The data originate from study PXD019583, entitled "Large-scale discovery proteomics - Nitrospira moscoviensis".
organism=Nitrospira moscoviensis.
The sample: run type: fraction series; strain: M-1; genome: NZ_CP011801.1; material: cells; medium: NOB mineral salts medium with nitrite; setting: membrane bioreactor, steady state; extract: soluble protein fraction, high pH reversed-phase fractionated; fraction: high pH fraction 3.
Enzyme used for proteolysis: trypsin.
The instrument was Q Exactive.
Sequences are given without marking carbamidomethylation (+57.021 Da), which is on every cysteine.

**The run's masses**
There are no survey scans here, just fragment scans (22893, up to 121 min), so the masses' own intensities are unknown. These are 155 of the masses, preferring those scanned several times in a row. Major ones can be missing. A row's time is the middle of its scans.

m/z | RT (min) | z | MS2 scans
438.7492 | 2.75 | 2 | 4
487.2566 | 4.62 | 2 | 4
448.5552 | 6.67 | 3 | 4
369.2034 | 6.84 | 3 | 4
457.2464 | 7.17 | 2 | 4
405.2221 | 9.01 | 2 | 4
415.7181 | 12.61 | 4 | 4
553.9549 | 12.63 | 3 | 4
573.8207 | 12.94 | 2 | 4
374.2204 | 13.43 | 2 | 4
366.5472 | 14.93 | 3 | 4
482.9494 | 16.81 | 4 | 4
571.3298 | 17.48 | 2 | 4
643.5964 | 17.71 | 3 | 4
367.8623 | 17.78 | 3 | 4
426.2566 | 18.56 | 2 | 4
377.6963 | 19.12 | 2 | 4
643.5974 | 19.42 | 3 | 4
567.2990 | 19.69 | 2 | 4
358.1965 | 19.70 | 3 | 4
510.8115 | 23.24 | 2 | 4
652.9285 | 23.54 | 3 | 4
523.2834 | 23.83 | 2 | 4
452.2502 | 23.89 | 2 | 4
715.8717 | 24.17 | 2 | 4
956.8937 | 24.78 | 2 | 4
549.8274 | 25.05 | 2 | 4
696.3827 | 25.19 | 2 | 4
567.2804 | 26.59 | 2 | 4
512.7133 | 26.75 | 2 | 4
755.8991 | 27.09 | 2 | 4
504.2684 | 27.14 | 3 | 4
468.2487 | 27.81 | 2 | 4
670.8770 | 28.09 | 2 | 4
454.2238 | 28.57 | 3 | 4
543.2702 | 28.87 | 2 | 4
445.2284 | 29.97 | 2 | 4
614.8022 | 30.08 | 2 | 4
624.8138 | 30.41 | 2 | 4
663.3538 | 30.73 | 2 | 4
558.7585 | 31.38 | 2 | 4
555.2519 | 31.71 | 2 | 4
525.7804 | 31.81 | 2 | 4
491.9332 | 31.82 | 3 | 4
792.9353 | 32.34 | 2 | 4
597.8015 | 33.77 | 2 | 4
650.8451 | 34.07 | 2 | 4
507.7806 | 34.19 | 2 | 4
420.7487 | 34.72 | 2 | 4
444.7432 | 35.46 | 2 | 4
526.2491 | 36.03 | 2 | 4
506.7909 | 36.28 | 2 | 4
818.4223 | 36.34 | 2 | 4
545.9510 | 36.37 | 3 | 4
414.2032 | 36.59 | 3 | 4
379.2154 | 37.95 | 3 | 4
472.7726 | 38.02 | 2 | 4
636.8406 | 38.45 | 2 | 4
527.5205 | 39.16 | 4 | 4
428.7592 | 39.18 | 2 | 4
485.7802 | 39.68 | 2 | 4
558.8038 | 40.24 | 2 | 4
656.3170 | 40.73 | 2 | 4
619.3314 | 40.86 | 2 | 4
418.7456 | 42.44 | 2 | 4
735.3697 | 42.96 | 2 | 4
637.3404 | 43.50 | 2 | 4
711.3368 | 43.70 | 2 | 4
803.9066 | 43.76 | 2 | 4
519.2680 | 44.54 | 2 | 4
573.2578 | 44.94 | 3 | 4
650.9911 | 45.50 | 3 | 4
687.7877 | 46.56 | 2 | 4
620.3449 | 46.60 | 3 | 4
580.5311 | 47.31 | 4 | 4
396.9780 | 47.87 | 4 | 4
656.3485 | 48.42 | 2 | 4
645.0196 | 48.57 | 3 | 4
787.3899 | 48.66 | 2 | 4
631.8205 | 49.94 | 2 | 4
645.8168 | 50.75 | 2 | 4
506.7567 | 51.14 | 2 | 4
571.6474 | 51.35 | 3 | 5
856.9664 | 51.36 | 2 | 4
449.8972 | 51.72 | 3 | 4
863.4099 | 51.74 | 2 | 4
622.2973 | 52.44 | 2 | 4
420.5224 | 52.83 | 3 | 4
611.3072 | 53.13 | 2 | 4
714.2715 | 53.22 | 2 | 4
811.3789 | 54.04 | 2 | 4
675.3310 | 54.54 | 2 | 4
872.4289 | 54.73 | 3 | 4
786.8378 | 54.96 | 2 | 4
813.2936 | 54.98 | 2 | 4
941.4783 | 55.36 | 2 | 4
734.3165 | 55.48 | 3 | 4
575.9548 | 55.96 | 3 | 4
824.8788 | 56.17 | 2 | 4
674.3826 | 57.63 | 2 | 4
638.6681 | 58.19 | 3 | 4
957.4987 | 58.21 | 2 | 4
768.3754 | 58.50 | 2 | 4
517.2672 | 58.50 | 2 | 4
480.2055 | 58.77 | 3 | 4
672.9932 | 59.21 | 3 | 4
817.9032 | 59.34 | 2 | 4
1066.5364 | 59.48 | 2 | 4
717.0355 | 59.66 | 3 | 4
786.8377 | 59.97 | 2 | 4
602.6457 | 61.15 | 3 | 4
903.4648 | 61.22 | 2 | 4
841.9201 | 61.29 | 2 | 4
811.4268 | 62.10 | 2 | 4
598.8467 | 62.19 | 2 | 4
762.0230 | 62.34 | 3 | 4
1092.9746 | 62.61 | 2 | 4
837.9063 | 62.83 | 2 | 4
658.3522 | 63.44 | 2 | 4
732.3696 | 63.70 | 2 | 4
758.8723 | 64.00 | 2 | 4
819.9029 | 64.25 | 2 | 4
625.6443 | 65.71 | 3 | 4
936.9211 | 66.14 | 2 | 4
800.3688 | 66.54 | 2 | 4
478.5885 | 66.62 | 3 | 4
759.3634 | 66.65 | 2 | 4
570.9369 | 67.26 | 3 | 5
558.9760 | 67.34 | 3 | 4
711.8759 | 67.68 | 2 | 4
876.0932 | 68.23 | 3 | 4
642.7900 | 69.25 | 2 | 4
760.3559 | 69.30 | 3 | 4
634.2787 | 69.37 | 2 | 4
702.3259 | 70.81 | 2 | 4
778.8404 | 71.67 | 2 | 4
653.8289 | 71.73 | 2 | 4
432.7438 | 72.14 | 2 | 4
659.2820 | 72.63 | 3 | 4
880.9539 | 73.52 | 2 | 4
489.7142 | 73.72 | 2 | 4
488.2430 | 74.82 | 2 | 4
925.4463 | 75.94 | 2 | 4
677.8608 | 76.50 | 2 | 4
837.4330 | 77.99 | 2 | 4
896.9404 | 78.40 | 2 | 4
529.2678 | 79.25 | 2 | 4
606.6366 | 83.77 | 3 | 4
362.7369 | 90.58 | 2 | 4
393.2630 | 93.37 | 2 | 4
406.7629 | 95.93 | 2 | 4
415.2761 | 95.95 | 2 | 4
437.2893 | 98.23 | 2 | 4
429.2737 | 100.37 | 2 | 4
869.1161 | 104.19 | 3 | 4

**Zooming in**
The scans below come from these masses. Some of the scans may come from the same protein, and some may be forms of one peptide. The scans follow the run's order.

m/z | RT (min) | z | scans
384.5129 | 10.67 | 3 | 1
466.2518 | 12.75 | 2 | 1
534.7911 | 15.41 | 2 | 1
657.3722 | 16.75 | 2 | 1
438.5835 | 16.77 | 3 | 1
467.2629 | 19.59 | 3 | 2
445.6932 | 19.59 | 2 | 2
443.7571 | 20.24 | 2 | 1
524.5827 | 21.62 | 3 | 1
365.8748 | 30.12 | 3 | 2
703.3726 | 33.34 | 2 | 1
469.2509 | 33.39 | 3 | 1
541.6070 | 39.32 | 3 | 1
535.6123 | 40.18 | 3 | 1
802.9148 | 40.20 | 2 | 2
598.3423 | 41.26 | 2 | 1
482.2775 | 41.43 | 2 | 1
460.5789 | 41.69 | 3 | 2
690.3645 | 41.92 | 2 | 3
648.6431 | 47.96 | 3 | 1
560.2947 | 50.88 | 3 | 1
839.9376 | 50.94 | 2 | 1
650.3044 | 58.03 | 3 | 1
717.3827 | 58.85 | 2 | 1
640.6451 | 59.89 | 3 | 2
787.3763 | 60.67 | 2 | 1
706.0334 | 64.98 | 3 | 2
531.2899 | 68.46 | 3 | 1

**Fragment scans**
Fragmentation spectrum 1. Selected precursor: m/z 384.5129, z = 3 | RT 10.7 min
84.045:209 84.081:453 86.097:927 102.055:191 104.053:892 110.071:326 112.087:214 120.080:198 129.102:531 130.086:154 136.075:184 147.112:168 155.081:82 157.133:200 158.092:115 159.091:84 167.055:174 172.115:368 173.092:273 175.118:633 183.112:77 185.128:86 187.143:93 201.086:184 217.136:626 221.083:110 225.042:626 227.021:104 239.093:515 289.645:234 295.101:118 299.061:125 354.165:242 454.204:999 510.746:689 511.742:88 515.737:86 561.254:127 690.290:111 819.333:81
Possible identities:
1. MLAEESCRR (99%)
Fragment assignments: y1+ 175.118, y4++ 289.645, y5++ 354.165, y7++ 454.204, y8++ 510.746, y1-NH3+ 158.092, y4-NH3+ 561.254, y5-NH3+ 690.290, y6-NH3+ 819.333, a2+ 217.136, LA-CO internal 157.133, AE-CO internal 173.092, LA internal 185.128, AE internal 201.086, imm. E-H2O 84.045, imm. L/I 86.097, imm. E 102.055, imm. M 104.053, imm. R-NH3 112.087

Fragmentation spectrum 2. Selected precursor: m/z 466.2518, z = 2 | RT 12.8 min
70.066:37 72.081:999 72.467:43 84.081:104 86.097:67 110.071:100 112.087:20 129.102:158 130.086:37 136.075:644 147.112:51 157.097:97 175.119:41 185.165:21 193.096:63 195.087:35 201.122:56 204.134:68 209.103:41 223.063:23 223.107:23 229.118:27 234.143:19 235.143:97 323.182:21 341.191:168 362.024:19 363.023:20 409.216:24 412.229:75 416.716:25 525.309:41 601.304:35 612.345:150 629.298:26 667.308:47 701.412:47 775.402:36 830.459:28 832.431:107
Possible identities:
1. VGYSLAHGK (99%)
Fragment assignments: y1+ 147.112, y2+ 204.134, y3+ 341.191, y4+ 412.229, y5+ 525.309, y6+ 612.345, y7+ 775.402, y8+ 832.431, y8++ 416.716, b2+ 157.097, y1-NH3+ 130.086, y3-H2O+ 323.182, a2+ 129.102, HG internal 195.087, SL internal 201.122, AH internal 209.103, SLAH internal 409.216, imm. V 72.081, imm. K-NH3 84.081, imm. L/I 86.097, imm. H 110.071, imm. Y 136.075

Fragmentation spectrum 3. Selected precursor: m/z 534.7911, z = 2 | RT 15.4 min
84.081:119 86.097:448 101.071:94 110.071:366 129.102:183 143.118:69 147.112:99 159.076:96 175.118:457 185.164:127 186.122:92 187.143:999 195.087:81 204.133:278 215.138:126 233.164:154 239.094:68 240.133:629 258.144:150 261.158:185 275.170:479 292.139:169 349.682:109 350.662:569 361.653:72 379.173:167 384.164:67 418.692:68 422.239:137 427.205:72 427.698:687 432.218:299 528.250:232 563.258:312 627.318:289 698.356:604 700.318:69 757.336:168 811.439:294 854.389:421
Possible identities:
1. GTVIAVTHDR (99%)
Fragment assignments: y1+ 175.118, y3+ 427.205, y4+ 528.250, y5+ 627.318, y6+ 698.356, y6++ 349.682, y7+ 811.439, b2+ 159.076, b3+ 258.144, b3-H2O+ 240.133, imm. L/I 86.097, imm. H 110.071
Apparently also in the isolation window: TLPGHMGAER, charge 2, m/z 534.76; its peaks: b2+ 215.138, y4+ 432.218, y5+ 563.258, y6+ 700.318, y7+ 757.336, y8+ 854.389

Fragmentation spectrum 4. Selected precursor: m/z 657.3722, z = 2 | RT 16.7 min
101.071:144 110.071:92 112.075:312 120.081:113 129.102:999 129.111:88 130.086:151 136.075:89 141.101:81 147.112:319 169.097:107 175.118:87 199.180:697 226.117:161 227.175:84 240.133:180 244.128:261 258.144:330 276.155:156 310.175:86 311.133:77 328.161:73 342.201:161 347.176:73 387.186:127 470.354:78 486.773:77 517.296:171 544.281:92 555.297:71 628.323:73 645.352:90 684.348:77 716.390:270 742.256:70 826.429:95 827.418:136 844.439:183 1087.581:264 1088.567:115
Possible identities:
1. LIDKQAQIQEK (99%)
Fragment assignments: y1+ 147.112, y2+ 276.155, y4+ 517.296, y5+ 645.352, y6+ 716.390, y7+ 844.439, y8++ 486.773, y9+ 1087.581, y9++ 544.281, b2+ 227.175, b3+ 342.201, y1-H2O+ 129.102, y1-NH3+ 130.086, y2-H2O+ 258.144, y3-NH3+ 387.186, y5-NH3+ 628.323, y7-H2O+ 826.429, y7-NH3+ 827.418, a2+ 199.180, DK internal 244.128, QAQ internal 328.161, imm. Q 101.071

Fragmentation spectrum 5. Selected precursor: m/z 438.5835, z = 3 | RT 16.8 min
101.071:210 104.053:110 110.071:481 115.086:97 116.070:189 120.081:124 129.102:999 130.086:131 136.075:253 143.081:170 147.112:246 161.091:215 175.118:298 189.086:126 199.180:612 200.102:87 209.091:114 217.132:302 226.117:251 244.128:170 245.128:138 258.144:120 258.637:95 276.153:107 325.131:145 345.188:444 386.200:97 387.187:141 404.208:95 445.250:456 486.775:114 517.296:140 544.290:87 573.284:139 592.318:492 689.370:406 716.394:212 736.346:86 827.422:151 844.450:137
The same neutral mass as scan 4, at another charge and at about the same time. Shared peaks include that scan's y1+, y2+, y4+, y6+, y7+, y8++ and y9++.
Possible identities:
1. LIDKQAQIQEK (99%)
Fragment assignments: y1+ 147.112, y2+ 276.153, y3+ 404.208, y4+ 517.296, y6+ 716.394, y7+ 844.450, y8++ 486.775, y9++ 544.290, y1-H2O+ 129.102, y1-NH3+ 130.086, y2-H2O+ 258.144, y3-H2O+ 386.200, y3-NH3+ 387.187, y7-NH3+ 827.422, y10-NH3++ 592.318, a2+ 199.180, imm. Q 101.071

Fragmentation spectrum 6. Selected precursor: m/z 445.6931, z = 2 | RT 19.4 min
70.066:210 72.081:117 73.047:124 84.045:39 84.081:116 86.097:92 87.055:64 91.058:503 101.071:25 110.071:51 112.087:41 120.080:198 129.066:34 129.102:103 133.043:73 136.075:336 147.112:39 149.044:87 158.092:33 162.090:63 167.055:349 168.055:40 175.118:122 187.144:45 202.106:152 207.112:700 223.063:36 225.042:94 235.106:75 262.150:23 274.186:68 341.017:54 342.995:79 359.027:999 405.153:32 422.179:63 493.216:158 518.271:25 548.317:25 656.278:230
Possible identities:
1. SFYACSR (99%)
Fragment assignments: y1+ 175.118, y2+ 262.150, y3+ 422.179, y4+ 493.216, y5+ 656.278, b2+ 235.106, y1-NH3+ 158.092, y3-NH3+ 405.153, a2+ 207.112, imm. R-NH3 112.087, imm. F 120.080, imm. C(cam) 133.043, imm. Y 136.075

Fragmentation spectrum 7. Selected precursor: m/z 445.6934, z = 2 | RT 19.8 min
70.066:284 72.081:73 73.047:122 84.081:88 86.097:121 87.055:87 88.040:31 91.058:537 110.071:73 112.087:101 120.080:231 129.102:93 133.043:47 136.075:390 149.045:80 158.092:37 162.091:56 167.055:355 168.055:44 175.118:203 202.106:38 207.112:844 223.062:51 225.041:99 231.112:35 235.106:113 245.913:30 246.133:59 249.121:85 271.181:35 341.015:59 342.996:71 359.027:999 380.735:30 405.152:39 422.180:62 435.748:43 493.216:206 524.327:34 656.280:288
Same precursor as scan 6 and at about the same time. The peaks in common include that scan's b2+, y1+, y3+, y4+ and y5+.
Possible identities:
1. SFYACSR (98%)
Fragment assignments: y1+ 175.118, y3+ 422.180, y4+ 493.216, y5+ 656.280, b2+ 235.106, y1-NH3+ 158.092, y3-NH3+ 405.152, a2+ 207.112, imm. R-NH3 112.087, imm. F 120.080, imm. C(cam) 133.043, imm. Y 136.075

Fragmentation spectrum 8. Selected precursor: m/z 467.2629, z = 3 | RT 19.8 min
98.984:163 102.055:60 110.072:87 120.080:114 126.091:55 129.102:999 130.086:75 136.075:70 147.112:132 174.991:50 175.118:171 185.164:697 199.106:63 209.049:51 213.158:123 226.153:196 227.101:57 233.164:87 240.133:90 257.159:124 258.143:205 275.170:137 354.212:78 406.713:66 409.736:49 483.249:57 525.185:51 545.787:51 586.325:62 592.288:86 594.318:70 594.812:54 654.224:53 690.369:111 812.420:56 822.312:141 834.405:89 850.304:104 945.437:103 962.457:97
Possible identities:
1. IVPKQELTTDQK (99%)
Fragment assignments: y1+ 147.112, y2+ 275.170, y5+ 592.288, y7+ 834.405, y8+ 962.457, y9++ 545.787, y10++ 594.318, b2+ 213.158, y1-H2O+ 129.102, y1-NH3+ 130.086, y2-H2O+ 257.159, y2-NH3+ 258.143, y8-NH3+ 945.437, a2+ 185.164, PKQ internal 354.212, imm. E 102.055

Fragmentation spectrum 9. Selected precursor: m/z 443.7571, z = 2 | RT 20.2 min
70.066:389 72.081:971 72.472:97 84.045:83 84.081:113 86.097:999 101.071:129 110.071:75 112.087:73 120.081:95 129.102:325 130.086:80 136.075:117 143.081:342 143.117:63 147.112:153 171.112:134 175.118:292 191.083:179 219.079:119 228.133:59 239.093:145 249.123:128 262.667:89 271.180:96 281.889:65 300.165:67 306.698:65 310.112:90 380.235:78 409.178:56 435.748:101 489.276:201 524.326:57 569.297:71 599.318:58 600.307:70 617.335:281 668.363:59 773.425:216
Possible identities:
1. LGVQTNVR (99%)
Fragment assignments: y1+ 175.118, y4+ 489.276, y5+ 617.335, y7+ 773.425, b2+ 171.112, y5-H2O+ 599.318, y5-NH3+ 600.307, y5-H2O++ 300.165, a2+ 143.117, VQ internal 228.133, imm. V 72.081, imm. Q-NH3 84.045, imm. L/I 86.097, imm. Q 101.071, imm. R-NH3 112.087

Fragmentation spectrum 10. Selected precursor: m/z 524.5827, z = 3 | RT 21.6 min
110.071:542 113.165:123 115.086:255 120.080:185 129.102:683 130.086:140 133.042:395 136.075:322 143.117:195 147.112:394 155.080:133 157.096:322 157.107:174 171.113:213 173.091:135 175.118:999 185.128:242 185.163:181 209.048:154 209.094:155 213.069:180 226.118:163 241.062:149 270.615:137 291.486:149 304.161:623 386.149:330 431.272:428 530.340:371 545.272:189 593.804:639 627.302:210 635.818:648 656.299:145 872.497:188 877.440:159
Possible identities:
1. CPQPGCGGDLVQKR (90%)
Fragment assignments: y1+ 175.118, y3+ 431.272, y4+ 530.340, y8+ 872.497, y10++ 545.272, y11++ 593.804, b3+ 386.149, y1-H2O+ 157.107, a1+ 133.042

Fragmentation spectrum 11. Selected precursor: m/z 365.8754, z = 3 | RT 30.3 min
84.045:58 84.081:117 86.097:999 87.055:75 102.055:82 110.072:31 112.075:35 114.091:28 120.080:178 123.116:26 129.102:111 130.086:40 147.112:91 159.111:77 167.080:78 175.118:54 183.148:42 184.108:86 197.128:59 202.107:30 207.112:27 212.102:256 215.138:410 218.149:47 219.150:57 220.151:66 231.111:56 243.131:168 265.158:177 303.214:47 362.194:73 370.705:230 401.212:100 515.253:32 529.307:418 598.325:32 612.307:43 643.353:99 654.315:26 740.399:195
Possible identities:
1. LELPNPERK (99%)
Fragment assignments: y1+ 147.112, y2+ 303.214, y4+ 529.307, y4++ 265.158, y5+ 643.353, y6+ 740.399, y6++ 370.705, b2+ 243.131, y1-H2O+ 129.102, y1-NH3+ 130.086, y6-NH3++ 362.194, a2+ 215.138, PN-CO internal 184.108, PN internal 212.102, imm. E-H2O 84.045, imm. K-NH3 84.081, imm. L/I 86.097, imm. N 87.055, imm. E 102.055

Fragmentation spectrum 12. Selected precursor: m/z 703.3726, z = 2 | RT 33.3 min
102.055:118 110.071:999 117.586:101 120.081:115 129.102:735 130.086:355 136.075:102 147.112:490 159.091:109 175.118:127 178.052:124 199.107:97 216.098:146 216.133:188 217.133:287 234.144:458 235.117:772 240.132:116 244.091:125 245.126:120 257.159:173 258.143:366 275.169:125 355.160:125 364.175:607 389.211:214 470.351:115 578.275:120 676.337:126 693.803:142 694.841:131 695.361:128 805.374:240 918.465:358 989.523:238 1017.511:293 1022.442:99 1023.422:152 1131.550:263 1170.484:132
Possible identities:
1. LNRYEELVNQK (99%)
Fragment assignments: y1+ 147.112, y2+ 275.169, y3+ 389.211, b5+ 676.337, b6+ 805.374, b7+ 918.465, y1-H2O+ 129.102, y1-NH3+ 130.086, y2-H2O+ 257.159, y2-NH3+ 258.143, imm. E 102.055, imm. Y 136.075

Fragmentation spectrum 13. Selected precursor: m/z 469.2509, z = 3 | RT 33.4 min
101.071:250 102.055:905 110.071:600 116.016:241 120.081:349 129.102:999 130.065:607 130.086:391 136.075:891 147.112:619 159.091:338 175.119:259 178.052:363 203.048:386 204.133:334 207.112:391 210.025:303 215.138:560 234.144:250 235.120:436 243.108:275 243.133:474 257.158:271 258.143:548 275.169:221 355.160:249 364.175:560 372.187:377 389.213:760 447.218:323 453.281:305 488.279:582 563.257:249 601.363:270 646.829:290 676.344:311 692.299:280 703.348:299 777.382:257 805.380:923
Same neutral mass as scan 12, at another charge and at about the same time. The peaks in common include scan 12's b5+, b6+, y1+, y2+ and y3+.
Possible identities:
1. LNRYEELVNQK (99%)
Fragment assignments: y1+ 147.112, y2+ 275.169, y3+ 389.213, y4+ 488.279, y5+ 601.363, y10++ 646.829, b5+ 676.344, b6+ 805.380, y1-H2O+ 129.102, y1-NH3+ 130.086, y2-H2O+ 257.158, y2-NH3+ 258.143, y3-NH3+ 372.187, a6+ 777.382, NRYE internal 563.257, imm. Q 101.071, imm. E 102.055, imm. Y 136.075

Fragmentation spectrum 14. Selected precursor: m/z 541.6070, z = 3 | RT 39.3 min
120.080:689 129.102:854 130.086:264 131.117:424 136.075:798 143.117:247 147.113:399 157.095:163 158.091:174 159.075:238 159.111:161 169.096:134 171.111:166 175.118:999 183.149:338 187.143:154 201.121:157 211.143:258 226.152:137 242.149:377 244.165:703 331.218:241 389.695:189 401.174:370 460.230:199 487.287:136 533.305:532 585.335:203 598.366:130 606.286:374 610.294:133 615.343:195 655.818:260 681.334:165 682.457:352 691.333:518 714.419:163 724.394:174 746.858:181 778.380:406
Possible identities:
1. LQAVYESLGSEDRR (90%)
Fragment assignments: y1+ 175.118, y2+ 331.218, y8++ 460.230, y10++ 606.286, y11++ 655.818, y12++ 691.333, b2+ 242.149, y1-NH3+ 158.091, y13-NH3++ 746.858, EDR internal 401.174, imm. Y 136.075

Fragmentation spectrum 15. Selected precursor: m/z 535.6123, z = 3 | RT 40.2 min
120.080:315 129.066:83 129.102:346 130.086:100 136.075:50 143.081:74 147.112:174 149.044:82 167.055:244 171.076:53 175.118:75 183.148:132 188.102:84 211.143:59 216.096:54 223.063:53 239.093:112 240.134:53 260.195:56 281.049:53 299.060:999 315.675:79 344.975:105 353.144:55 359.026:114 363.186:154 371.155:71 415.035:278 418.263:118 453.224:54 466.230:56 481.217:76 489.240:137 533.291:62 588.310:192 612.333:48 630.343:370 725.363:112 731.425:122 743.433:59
Possible identities:
1. NTQNFEKLPDGTIK (99%)
Fragment assignments: y1+ 147.112, y2+ 260.195, y4+ 418.263, y5+ 533.291, y6+ 630.343, y6++ 315.675, y7+ 743.433, b2+ 216.096, y1-H2O+ 129.102, y1-NH3+ 130.086, y6-H2O+ 612.333, a2+ 188.102, PDGT internal 371.155, imm. F 120.080

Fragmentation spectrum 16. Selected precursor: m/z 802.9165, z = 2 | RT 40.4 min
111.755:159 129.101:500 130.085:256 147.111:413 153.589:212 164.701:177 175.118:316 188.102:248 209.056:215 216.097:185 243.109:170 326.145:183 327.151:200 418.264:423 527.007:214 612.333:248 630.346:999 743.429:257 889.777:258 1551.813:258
The same neutral mass as scan 15, in a different charge state and at about the same time. Shared peaks include that scan's b2+, y1+, y4+, y6+ and y7+.
Possible identities:
1. NTQNFEKLPDGTIK (90%)
Fragment assignments: y1+ 147.111, y4+ 418.264, y6+ 630.346, y7+ 743.429, b2+ 216.097, y1-H2O+ 129.101, y1-NH3+ 130.085, y6-H2O+ 612.333, b3-H2O+ 326.145, a2+ 188.102, QN internal 243.109

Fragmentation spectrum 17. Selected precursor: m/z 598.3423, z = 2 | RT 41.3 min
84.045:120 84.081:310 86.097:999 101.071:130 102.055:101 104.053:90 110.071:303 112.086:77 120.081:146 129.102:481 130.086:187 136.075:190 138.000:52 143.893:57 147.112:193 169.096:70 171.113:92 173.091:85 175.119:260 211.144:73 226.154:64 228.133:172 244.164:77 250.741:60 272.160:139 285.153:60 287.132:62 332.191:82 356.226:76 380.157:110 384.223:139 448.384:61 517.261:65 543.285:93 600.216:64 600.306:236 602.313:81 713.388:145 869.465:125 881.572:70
Possible identities:
1. GGIVGVIGPNGAGK (99%)
Fragment assignments: y1+ 147.112, y4+ 332.191, y6+ 543.285, y7+ 600.306, y8+ 713.388, b3+ 228.133, b5+ 384.223, y1-H2O+ 129.102, y1-NH3+ 130.086, a5+ 356.226, imm. K-NH3 84.081, imm. L/I 86.097

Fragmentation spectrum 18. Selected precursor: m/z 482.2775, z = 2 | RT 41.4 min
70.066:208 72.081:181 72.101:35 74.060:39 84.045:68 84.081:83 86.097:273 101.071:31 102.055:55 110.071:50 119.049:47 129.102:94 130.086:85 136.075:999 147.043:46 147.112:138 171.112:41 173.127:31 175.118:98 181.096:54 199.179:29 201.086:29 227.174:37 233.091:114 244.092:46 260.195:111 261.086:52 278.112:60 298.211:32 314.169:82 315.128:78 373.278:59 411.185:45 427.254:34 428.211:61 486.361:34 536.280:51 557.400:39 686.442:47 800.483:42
Possible identities:
1. YNEALLIK (99%)
Fragment assignments: y1+ 147.112, y2+ 260.195, y3+ 373.278, y4+ 486.361, y5+ 557.400, y6+ 686.442, y7+ 800.483, b2+ 278.112, y1-H2O+ 129.102, y1-NH3+ 130.086, b2-NH3+ 261.086, LL-CO internal 199.179, EA internal 201.086, LL internal 227.174, NE internal 244.092, ALL internal 298.211, EAL internal 314.169, NEA internal 315.128, EALL internal 427.254, NEAL internal 428.211, imm. E-H2O 84.045, imm. K-NH3 84.081, imm. L/I 86.097, imm. E 102.055, imm. Y 136.075

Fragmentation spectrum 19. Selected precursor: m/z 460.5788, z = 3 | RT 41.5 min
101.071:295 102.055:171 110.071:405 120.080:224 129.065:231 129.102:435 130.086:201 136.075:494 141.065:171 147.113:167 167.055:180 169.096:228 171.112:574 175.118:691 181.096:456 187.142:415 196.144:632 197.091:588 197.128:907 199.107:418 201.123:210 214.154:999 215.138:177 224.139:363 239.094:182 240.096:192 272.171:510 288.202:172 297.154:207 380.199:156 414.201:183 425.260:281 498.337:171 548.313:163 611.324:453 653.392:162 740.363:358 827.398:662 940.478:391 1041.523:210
Possible identities:
1. QLPTLSEGEHLR (99%)
Fragment assignments: y1+ 175.118, y2+ 288.202, y3+ 425.260, y5+ 611.324, y6+ 740.363, y7+ 827.398, y7++ 414.201, y8+ 940.478, y9+ 1041.523, y10+++ 380.199, b2-H2O+ 224.139, a1+ 101.071, a2+ 214.154, imm. E 102.055, imm. H 110.071

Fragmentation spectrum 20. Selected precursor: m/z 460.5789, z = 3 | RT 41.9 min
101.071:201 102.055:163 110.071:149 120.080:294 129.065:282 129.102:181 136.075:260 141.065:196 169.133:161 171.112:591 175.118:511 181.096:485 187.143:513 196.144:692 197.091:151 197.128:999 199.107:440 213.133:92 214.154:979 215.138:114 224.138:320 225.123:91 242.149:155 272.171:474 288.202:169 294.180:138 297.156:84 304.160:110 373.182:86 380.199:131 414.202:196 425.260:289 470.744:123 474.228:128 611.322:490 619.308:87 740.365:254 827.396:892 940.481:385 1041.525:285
The same precursor as scan 19 and at about the same time. Shared peaks include scan 19's y3+, y5+, y6+, y7+, y7++, y8+, y9+ and y10+++.
Possible identities:
1. QLPTLSEGEHLR (99%)
Fragment assignments: y1+ 175.118, y2+ 288.202, y3+ 425.260, y3++ 213.133, y5+ 611.322, y6+ 740.365, y7+ 827.396, y7++ 414.202, y8+ 940.481, y8++ 470.744, y9+ 1041.525, y10+++ 380.199, b2+ 242.149, b2-H2O+ 224.138, b2-NH3+ 225.123, a1+ 101.071, a2+ 214.154, PT-CO internal 171.112, PT-H2O internal 181.096, TL-CO internal 187.143, TL-H2O internal 197.128, PT internal 199.107, TL internal 215.138, imm. E 102.055, imm. H 110.071

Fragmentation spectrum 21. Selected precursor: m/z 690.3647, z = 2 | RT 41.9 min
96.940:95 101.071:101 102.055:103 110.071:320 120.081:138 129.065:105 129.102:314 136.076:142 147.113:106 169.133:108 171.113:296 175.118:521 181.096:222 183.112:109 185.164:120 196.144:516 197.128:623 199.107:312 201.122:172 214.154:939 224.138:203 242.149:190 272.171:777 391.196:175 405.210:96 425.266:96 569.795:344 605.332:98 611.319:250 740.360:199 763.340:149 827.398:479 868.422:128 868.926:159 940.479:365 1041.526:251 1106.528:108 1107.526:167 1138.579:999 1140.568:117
Same neutral mass as scan 20, in a different charge state and at about the same time. The peaks in common include scan 20's b2+, y1+, y5+, y6+, y7+, y8+ and y9+.
Possible identities:
1. QLPTLSEGEHLR (99%)
Fragment assignments: y1+ 175.118, y5+ 611.319, y6+ 740.360, y7+ 827.398, y8+ 940.479, y9+ 1041.526, y10+ 1138.579, y10++ 569.795, b2+ 242.149, b2-H2O+ 224.138, a1+ 101.071, a2+ 214.154, PT-CO internal 171.113, PT-H2O internal 181.096, LS-H2O internal 183.112, PT internal 199.107, LS internal 201.122, imm. E 102.055, imm. H 110.071

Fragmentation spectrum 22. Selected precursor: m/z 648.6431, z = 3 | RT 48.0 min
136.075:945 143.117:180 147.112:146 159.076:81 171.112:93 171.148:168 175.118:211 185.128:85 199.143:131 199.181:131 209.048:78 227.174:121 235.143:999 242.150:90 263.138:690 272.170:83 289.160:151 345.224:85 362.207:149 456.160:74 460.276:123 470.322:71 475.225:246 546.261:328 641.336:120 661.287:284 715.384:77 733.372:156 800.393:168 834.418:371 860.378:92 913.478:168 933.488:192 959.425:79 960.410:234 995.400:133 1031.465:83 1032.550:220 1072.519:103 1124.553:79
Possible identities:
1. YPGTPAVGGLAGGGQDAGENR (90%)
Fragment assignments: y1+ 175.118, y2+ 289.160, y4+ 475.225, y5+ 546.261, y6+ 661.287, y10+ 960.410, b9+ 800.393, b10+ 913.478, GLA internal 242.150, imm. Y 136.075

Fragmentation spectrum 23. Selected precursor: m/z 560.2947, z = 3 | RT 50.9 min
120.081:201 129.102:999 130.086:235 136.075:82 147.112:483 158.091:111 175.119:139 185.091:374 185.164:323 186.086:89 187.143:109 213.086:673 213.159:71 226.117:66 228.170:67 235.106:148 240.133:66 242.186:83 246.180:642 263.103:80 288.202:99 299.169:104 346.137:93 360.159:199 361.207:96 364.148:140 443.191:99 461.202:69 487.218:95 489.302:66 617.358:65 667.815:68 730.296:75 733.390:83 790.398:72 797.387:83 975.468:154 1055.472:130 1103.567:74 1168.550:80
Possible identities:
1. LVNALIEEHENEIR (90%)
Fragment assignments: y1+ 175.119, y2+ 288.202, y6+ 797.387, y8+ 1055.472, y9+ 1168.550, b2+ 213.159, y1-NH3+ 158.091, a2+ 185.164

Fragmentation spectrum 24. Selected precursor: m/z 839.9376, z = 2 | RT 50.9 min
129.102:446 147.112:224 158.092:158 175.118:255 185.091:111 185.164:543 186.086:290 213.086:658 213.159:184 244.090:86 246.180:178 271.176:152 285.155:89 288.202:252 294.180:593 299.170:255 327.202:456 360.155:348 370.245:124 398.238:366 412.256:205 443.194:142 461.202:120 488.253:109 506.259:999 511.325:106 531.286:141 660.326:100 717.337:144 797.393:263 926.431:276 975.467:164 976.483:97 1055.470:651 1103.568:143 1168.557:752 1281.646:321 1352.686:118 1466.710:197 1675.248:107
Same neutral mass as scan 23, in a different charge state and at about the same time. Recurring here: scan 23's b2+, y1+, y2+, y6+, y8+ and y9+.
Possible identities:
1. LVNALIEEHENEIR (99%)
Fragment assignments: y1+ 175.118, y2+ 288.202, y4+ 531.286, y5+ 660.326, y6+ 797.393, y7+ 926.431, y8+ 1055.470, y9+ 1168.557, y10+ 1281.646, y11+ 1352.686, y12+ 1466.710, b2+ 213.159, b3+ 327.202, b4+ 398.238, b5+ 511.325, y1-NH3+ 158.092, y2-NH3+ 271.176, a2+ 185.164, a4+ 370.245, NA internal 186.086, EN internal 244.090, VNA internal 285.155, NAL internal 299.170, NALI internal 412.256

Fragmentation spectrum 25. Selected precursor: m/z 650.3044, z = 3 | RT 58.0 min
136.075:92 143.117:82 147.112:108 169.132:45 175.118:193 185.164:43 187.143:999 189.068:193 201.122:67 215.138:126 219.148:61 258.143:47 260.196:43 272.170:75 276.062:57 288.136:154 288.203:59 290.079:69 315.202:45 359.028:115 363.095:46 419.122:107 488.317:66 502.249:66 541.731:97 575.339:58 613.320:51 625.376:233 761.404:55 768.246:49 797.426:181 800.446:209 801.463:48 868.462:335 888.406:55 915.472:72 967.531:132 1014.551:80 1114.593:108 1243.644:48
Possible identities:
1. TLSDCEEFVAGDHTVLR (99%)
Fragment assignments: y1+ 175.118, y2+ 288.203, y4+ 488.317, y5+ 625.376, y7+ 797.426, y8+ 868.462, y9+ 967.531, y10+ 1114.593, y11+ 1243.644, b2+ 215.138, y11-H2O++ 613.320, a2+ 187.143, LS internal 201.122, DC internal 276.062, CE internal 290.079, SDC internal 363.095, CEE internal 419.122

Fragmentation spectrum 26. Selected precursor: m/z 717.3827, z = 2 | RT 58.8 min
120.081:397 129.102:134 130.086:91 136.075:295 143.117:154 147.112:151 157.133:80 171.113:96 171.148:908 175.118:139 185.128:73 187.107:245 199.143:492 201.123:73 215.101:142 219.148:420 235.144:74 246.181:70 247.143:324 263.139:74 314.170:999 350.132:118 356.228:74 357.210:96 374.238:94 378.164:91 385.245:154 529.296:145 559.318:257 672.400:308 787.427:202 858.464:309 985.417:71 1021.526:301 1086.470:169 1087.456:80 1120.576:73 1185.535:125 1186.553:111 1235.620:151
Possible identities:
1. VVDVYADLGQQVK (99%)
Fragment assignments: y1+ 147.112, y2+ 246.181, y3+ 374.238, y5+ 559.318, y6+ 672.400, y7+ 787.427, y8+ 858.464, y9+ 1021.526, y11+ 1235.620, b2+ 199.143, b3+ 314.170, y1-H2O+ 129.102, y1-NH3+ 130.086, y3-H2O+ 356.228, y3-NH3+ 357.210, a2+ 171.148, LG-CO internal 143.117, LG internal 171.113, VD-CO internal 187.107, VD internal 215.101, VY-CO internal 235.144, VY internal 263.139, YAD internal 350.132, DVY internal 378.164, imm. Y 136.075

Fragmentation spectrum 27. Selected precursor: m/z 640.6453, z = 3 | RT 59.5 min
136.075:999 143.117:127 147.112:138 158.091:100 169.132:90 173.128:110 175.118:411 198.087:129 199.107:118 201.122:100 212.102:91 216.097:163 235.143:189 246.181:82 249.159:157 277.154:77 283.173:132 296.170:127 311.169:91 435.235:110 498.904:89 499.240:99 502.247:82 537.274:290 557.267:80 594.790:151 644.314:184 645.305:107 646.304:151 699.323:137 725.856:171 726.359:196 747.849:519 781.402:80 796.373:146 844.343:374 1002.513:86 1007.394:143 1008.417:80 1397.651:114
Possible identities:
1. GASLPPPMQDEASHLVDR (90%)
Fragment assignments: y1+ 175.118, y12+ 1397.651, y12++ 699.323, y13++ 747.849, y14++ 796.373, b3+ 216.097, y1-NH3+ 158.091, b3-H2O+ 198.087, b4-H2O+ 311.169

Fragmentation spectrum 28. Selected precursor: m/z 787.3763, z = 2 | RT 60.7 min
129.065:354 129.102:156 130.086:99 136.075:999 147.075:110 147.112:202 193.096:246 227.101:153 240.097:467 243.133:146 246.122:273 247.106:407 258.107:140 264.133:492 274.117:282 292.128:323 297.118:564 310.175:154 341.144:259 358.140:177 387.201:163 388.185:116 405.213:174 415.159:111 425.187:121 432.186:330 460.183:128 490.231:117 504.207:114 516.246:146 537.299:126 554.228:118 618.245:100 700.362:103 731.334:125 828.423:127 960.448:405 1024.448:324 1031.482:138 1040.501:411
Possible identities:
1. QYLEPDQYNLYK (99%)
Fragment assignments: y1+ 147.112, y2+ 310.175, y4+ 537.299, y5+ 700.362, y6+ 828.423, y8+ 1040.501, b2+ 292.128, b3+ 405.213, y1-H2O+ 129.102, y1-NH3+ 130.086, b2-H2O+ 274.117, b3-H2O+ 387.201, b3-NH3+ 388.185, b4-H2O+ 516.246, a2+ 264.133, EP internal 227.101, LE internal 243.133, PDQ internal 341.144, PDQY internal 504.207, PDQYNL internal 731.334, imm. Y 136.075

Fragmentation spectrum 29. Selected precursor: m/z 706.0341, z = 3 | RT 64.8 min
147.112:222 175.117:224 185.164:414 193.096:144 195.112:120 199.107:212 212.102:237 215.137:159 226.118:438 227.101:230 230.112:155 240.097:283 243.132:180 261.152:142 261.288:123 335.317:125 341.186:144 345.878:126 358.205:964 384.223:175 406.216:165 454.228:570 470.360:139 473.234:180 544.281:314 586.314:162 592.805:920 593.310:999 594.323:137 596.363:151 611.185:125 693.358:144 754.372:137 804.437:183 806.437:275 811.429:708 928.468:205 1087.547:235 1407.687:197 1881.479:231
Possible identities:
1. SKGYSIGLLEQEPQLDPNK (90%)
Fragment assignments: y1+ 147.112, y2+ 261.152, y3+ 358.205, y4+ 473.234, y5+ 586.314, y7+ 811.429, y7++ 406.216, b7+ 693.358, b8+ 806.437, b17++ 928.468, y3-NH3+ 341.186, b2-NH3+ 199.107, PQLD internal 454.228

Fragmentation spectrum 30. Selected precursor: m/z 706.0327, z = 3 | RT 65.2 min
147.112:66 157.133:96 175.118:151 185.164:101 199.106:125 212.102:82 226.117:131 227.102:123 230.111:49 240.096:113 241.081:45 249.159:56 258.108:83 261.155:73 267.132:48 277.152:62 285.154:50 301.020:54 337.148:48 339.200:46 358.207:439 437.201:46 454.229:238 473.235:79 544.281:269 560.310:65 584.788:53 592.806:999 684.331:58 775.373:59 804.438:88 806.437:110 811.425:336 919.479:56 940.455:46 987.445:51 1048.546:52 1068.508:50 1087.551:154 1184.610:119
Same precursor as scan 29 and at about the same time. Recurring here: scan 29's b8+, y1+, y2+, y3+, y4+ and y7+.
Possible identities:
1. SKGYSIGLLEQEPQLDPNK (90%)
Fragment assignments: y1+ 147.112, y2+ 261.155, y3+ 358.207, y4+ 473.235, y7+ 811.425, y8+ 940.455, b8+ 806.437, b2-NH3+ 199.106, b17-H2O++ 919.479, PQL internal 339.200, PQLD internal 454.229

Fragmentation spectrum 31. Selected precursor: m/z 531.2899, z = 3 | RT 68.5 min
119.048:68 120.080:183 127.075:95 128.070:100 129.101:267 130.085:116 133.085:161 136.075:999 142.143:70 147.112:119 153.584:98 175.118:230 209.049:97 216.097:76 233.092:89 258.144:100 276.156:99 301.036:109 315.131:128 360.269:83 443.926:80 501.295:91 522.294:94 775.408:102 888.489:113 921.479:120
Possible identities:
1. YNEALLIKELEEK (90%)
Fragment assignments: y1+ 147.112, y2+ 276.156, y6+ 775.408, y7+ 888.489, y8++ 501.295, y1-H2O+ 129.101, y1-NH3+ 130.085, y2-H2O+ 258.144, NEA internal 315.131, imm. Y 136.075

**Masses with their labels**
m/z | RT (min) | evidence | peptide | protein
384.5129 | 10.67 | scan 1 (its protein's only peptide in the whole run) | MLAEESCRR | Lipoprotein (A0A0K2GHH9) (rests on one peptide)
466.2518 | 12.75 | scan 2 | VGYSLAHGK | Cupin type-2 domain-containing protein (A0A0K2G8V7)
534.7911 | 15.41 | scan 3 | GTVIAVTHDR | yjjK
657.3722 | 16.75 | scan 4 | LIDKQAQIQEK | yjjK
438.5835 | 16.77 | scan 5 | LIDKQAQIQEK | yjjK
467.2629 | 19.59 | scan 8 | IVPKQELTTDQK | topA
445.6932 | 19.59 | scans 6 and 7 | SFYACSR | topA
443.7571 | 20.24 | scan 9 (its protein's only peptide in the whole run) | LGVQTNVR | Putative Enoyl-CoA hydratase (A0A0K2G6E1) (rests on one peptide)
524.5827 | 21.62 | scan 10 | CPQPGCGGDLVQKR | topA
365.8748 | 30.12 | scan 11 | LELPNPERK | Putative Heavy metal efflux system, membrane fusion protein (A0A0K2GDK0)
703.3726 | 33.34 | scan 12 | LNRYEELVNQK | yjjK
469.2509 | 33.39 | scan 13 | LNRYEELVNQK | yjjK
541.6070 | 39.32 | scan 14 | LQAVYESLGSEDRR | FIST C-domain domain-containing protein (A0A0K2G6V2)
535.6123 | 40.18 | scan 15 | NTQNFEKLPDGTIK | topA
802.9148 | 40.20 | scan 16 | NTQNFEKLPDGTIK | topA
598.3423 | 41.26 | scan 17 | GGIVGVIGPNGAGK | yjjK
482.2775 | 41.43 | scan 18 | YNEALLIK | topA
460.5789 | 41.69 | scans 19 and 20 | QLPTLSEGEHLR | topA
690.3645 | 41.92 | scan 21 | QLPTLSEGEHLR | topA
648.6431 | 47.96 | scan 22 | YPGTPAVGGLAGGGQDAGENR | FIST C-domain domain-containing protein (A0A0K2G6V2)
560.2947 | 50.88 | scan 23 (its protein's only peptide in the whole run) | LVNALIEEHENEIR | DUF4160 domain-containing protein (A0A0K2G9I5) (rests on one peptide)
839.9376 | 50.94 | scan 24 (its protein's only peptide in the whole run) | LVNALIEEHENEIR | DUF4160 domain-containing protein (A0A0K2G9I5) (rests on one peptide)
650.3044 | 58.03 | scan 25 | TLSDCEEFVAGDHTVLR | Cupin type-2 domain-containing protein (A0A0K2G8V7)
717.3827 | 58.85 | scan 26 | VVDVYADLGQQVK | Putative Heavy metal efflux system, membrane fusion protein (A0A0K2GDK0)
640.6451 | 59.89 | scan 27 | GASLPPPMQDEASHLVDR | Maltokinase (A0A0K2GH40)
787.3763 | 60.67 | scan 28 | QYLEPDQYNLYK | topA
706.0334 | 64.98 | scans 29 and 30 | SKGYSIGLLEQEPQLDPNK | yjjK
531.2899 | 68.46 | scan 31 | YNEALLIKELEEK | topA

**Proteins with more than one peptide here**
- Scans 2 and 25: 2 peptides of Cupin type-2 domain-containing protein (NITMOv2_0859, A0A0K2G8V7). These scans cover residues 5-21 and 33-41 of its 120 residues.
- Scans 3, 4, 5, 12, 13, 17, 29 and 30: 5 peptides of Energy-dependent translational throttle protein EttA (yjjK, A0A0K2GK24). These scans cover residues 70-88, 126-136, 215-224, 296-306 and 354-367 of its 560 residues.
- Scans 6, 7, 8, 10, 15, 16, 18, 19, 20, 21, 28 and 31: 8 peptides of DNA topoisomerase 1 (topA, A0A0K2G8P4). These scans cover residues 368-379, 455-466, 491-503, 641-666, 705-718 and 724-730 of its 780 residues.
- Scans 11 and 26: 2 peptides of Putative Heavy metal efflux system, membrane fusion protein (NITMOv2_2615, A0A0K2GDK0). These scans cover residues 138-150 and 345-353 of its 442 residues.
- Scans 14 and 22: 2 peptides of FIST C-domain domain-containing protein (NITMOv2_0239, A0A0K2G6V2). These scans cover residues 162-182 and 242-255 of its 408 residues.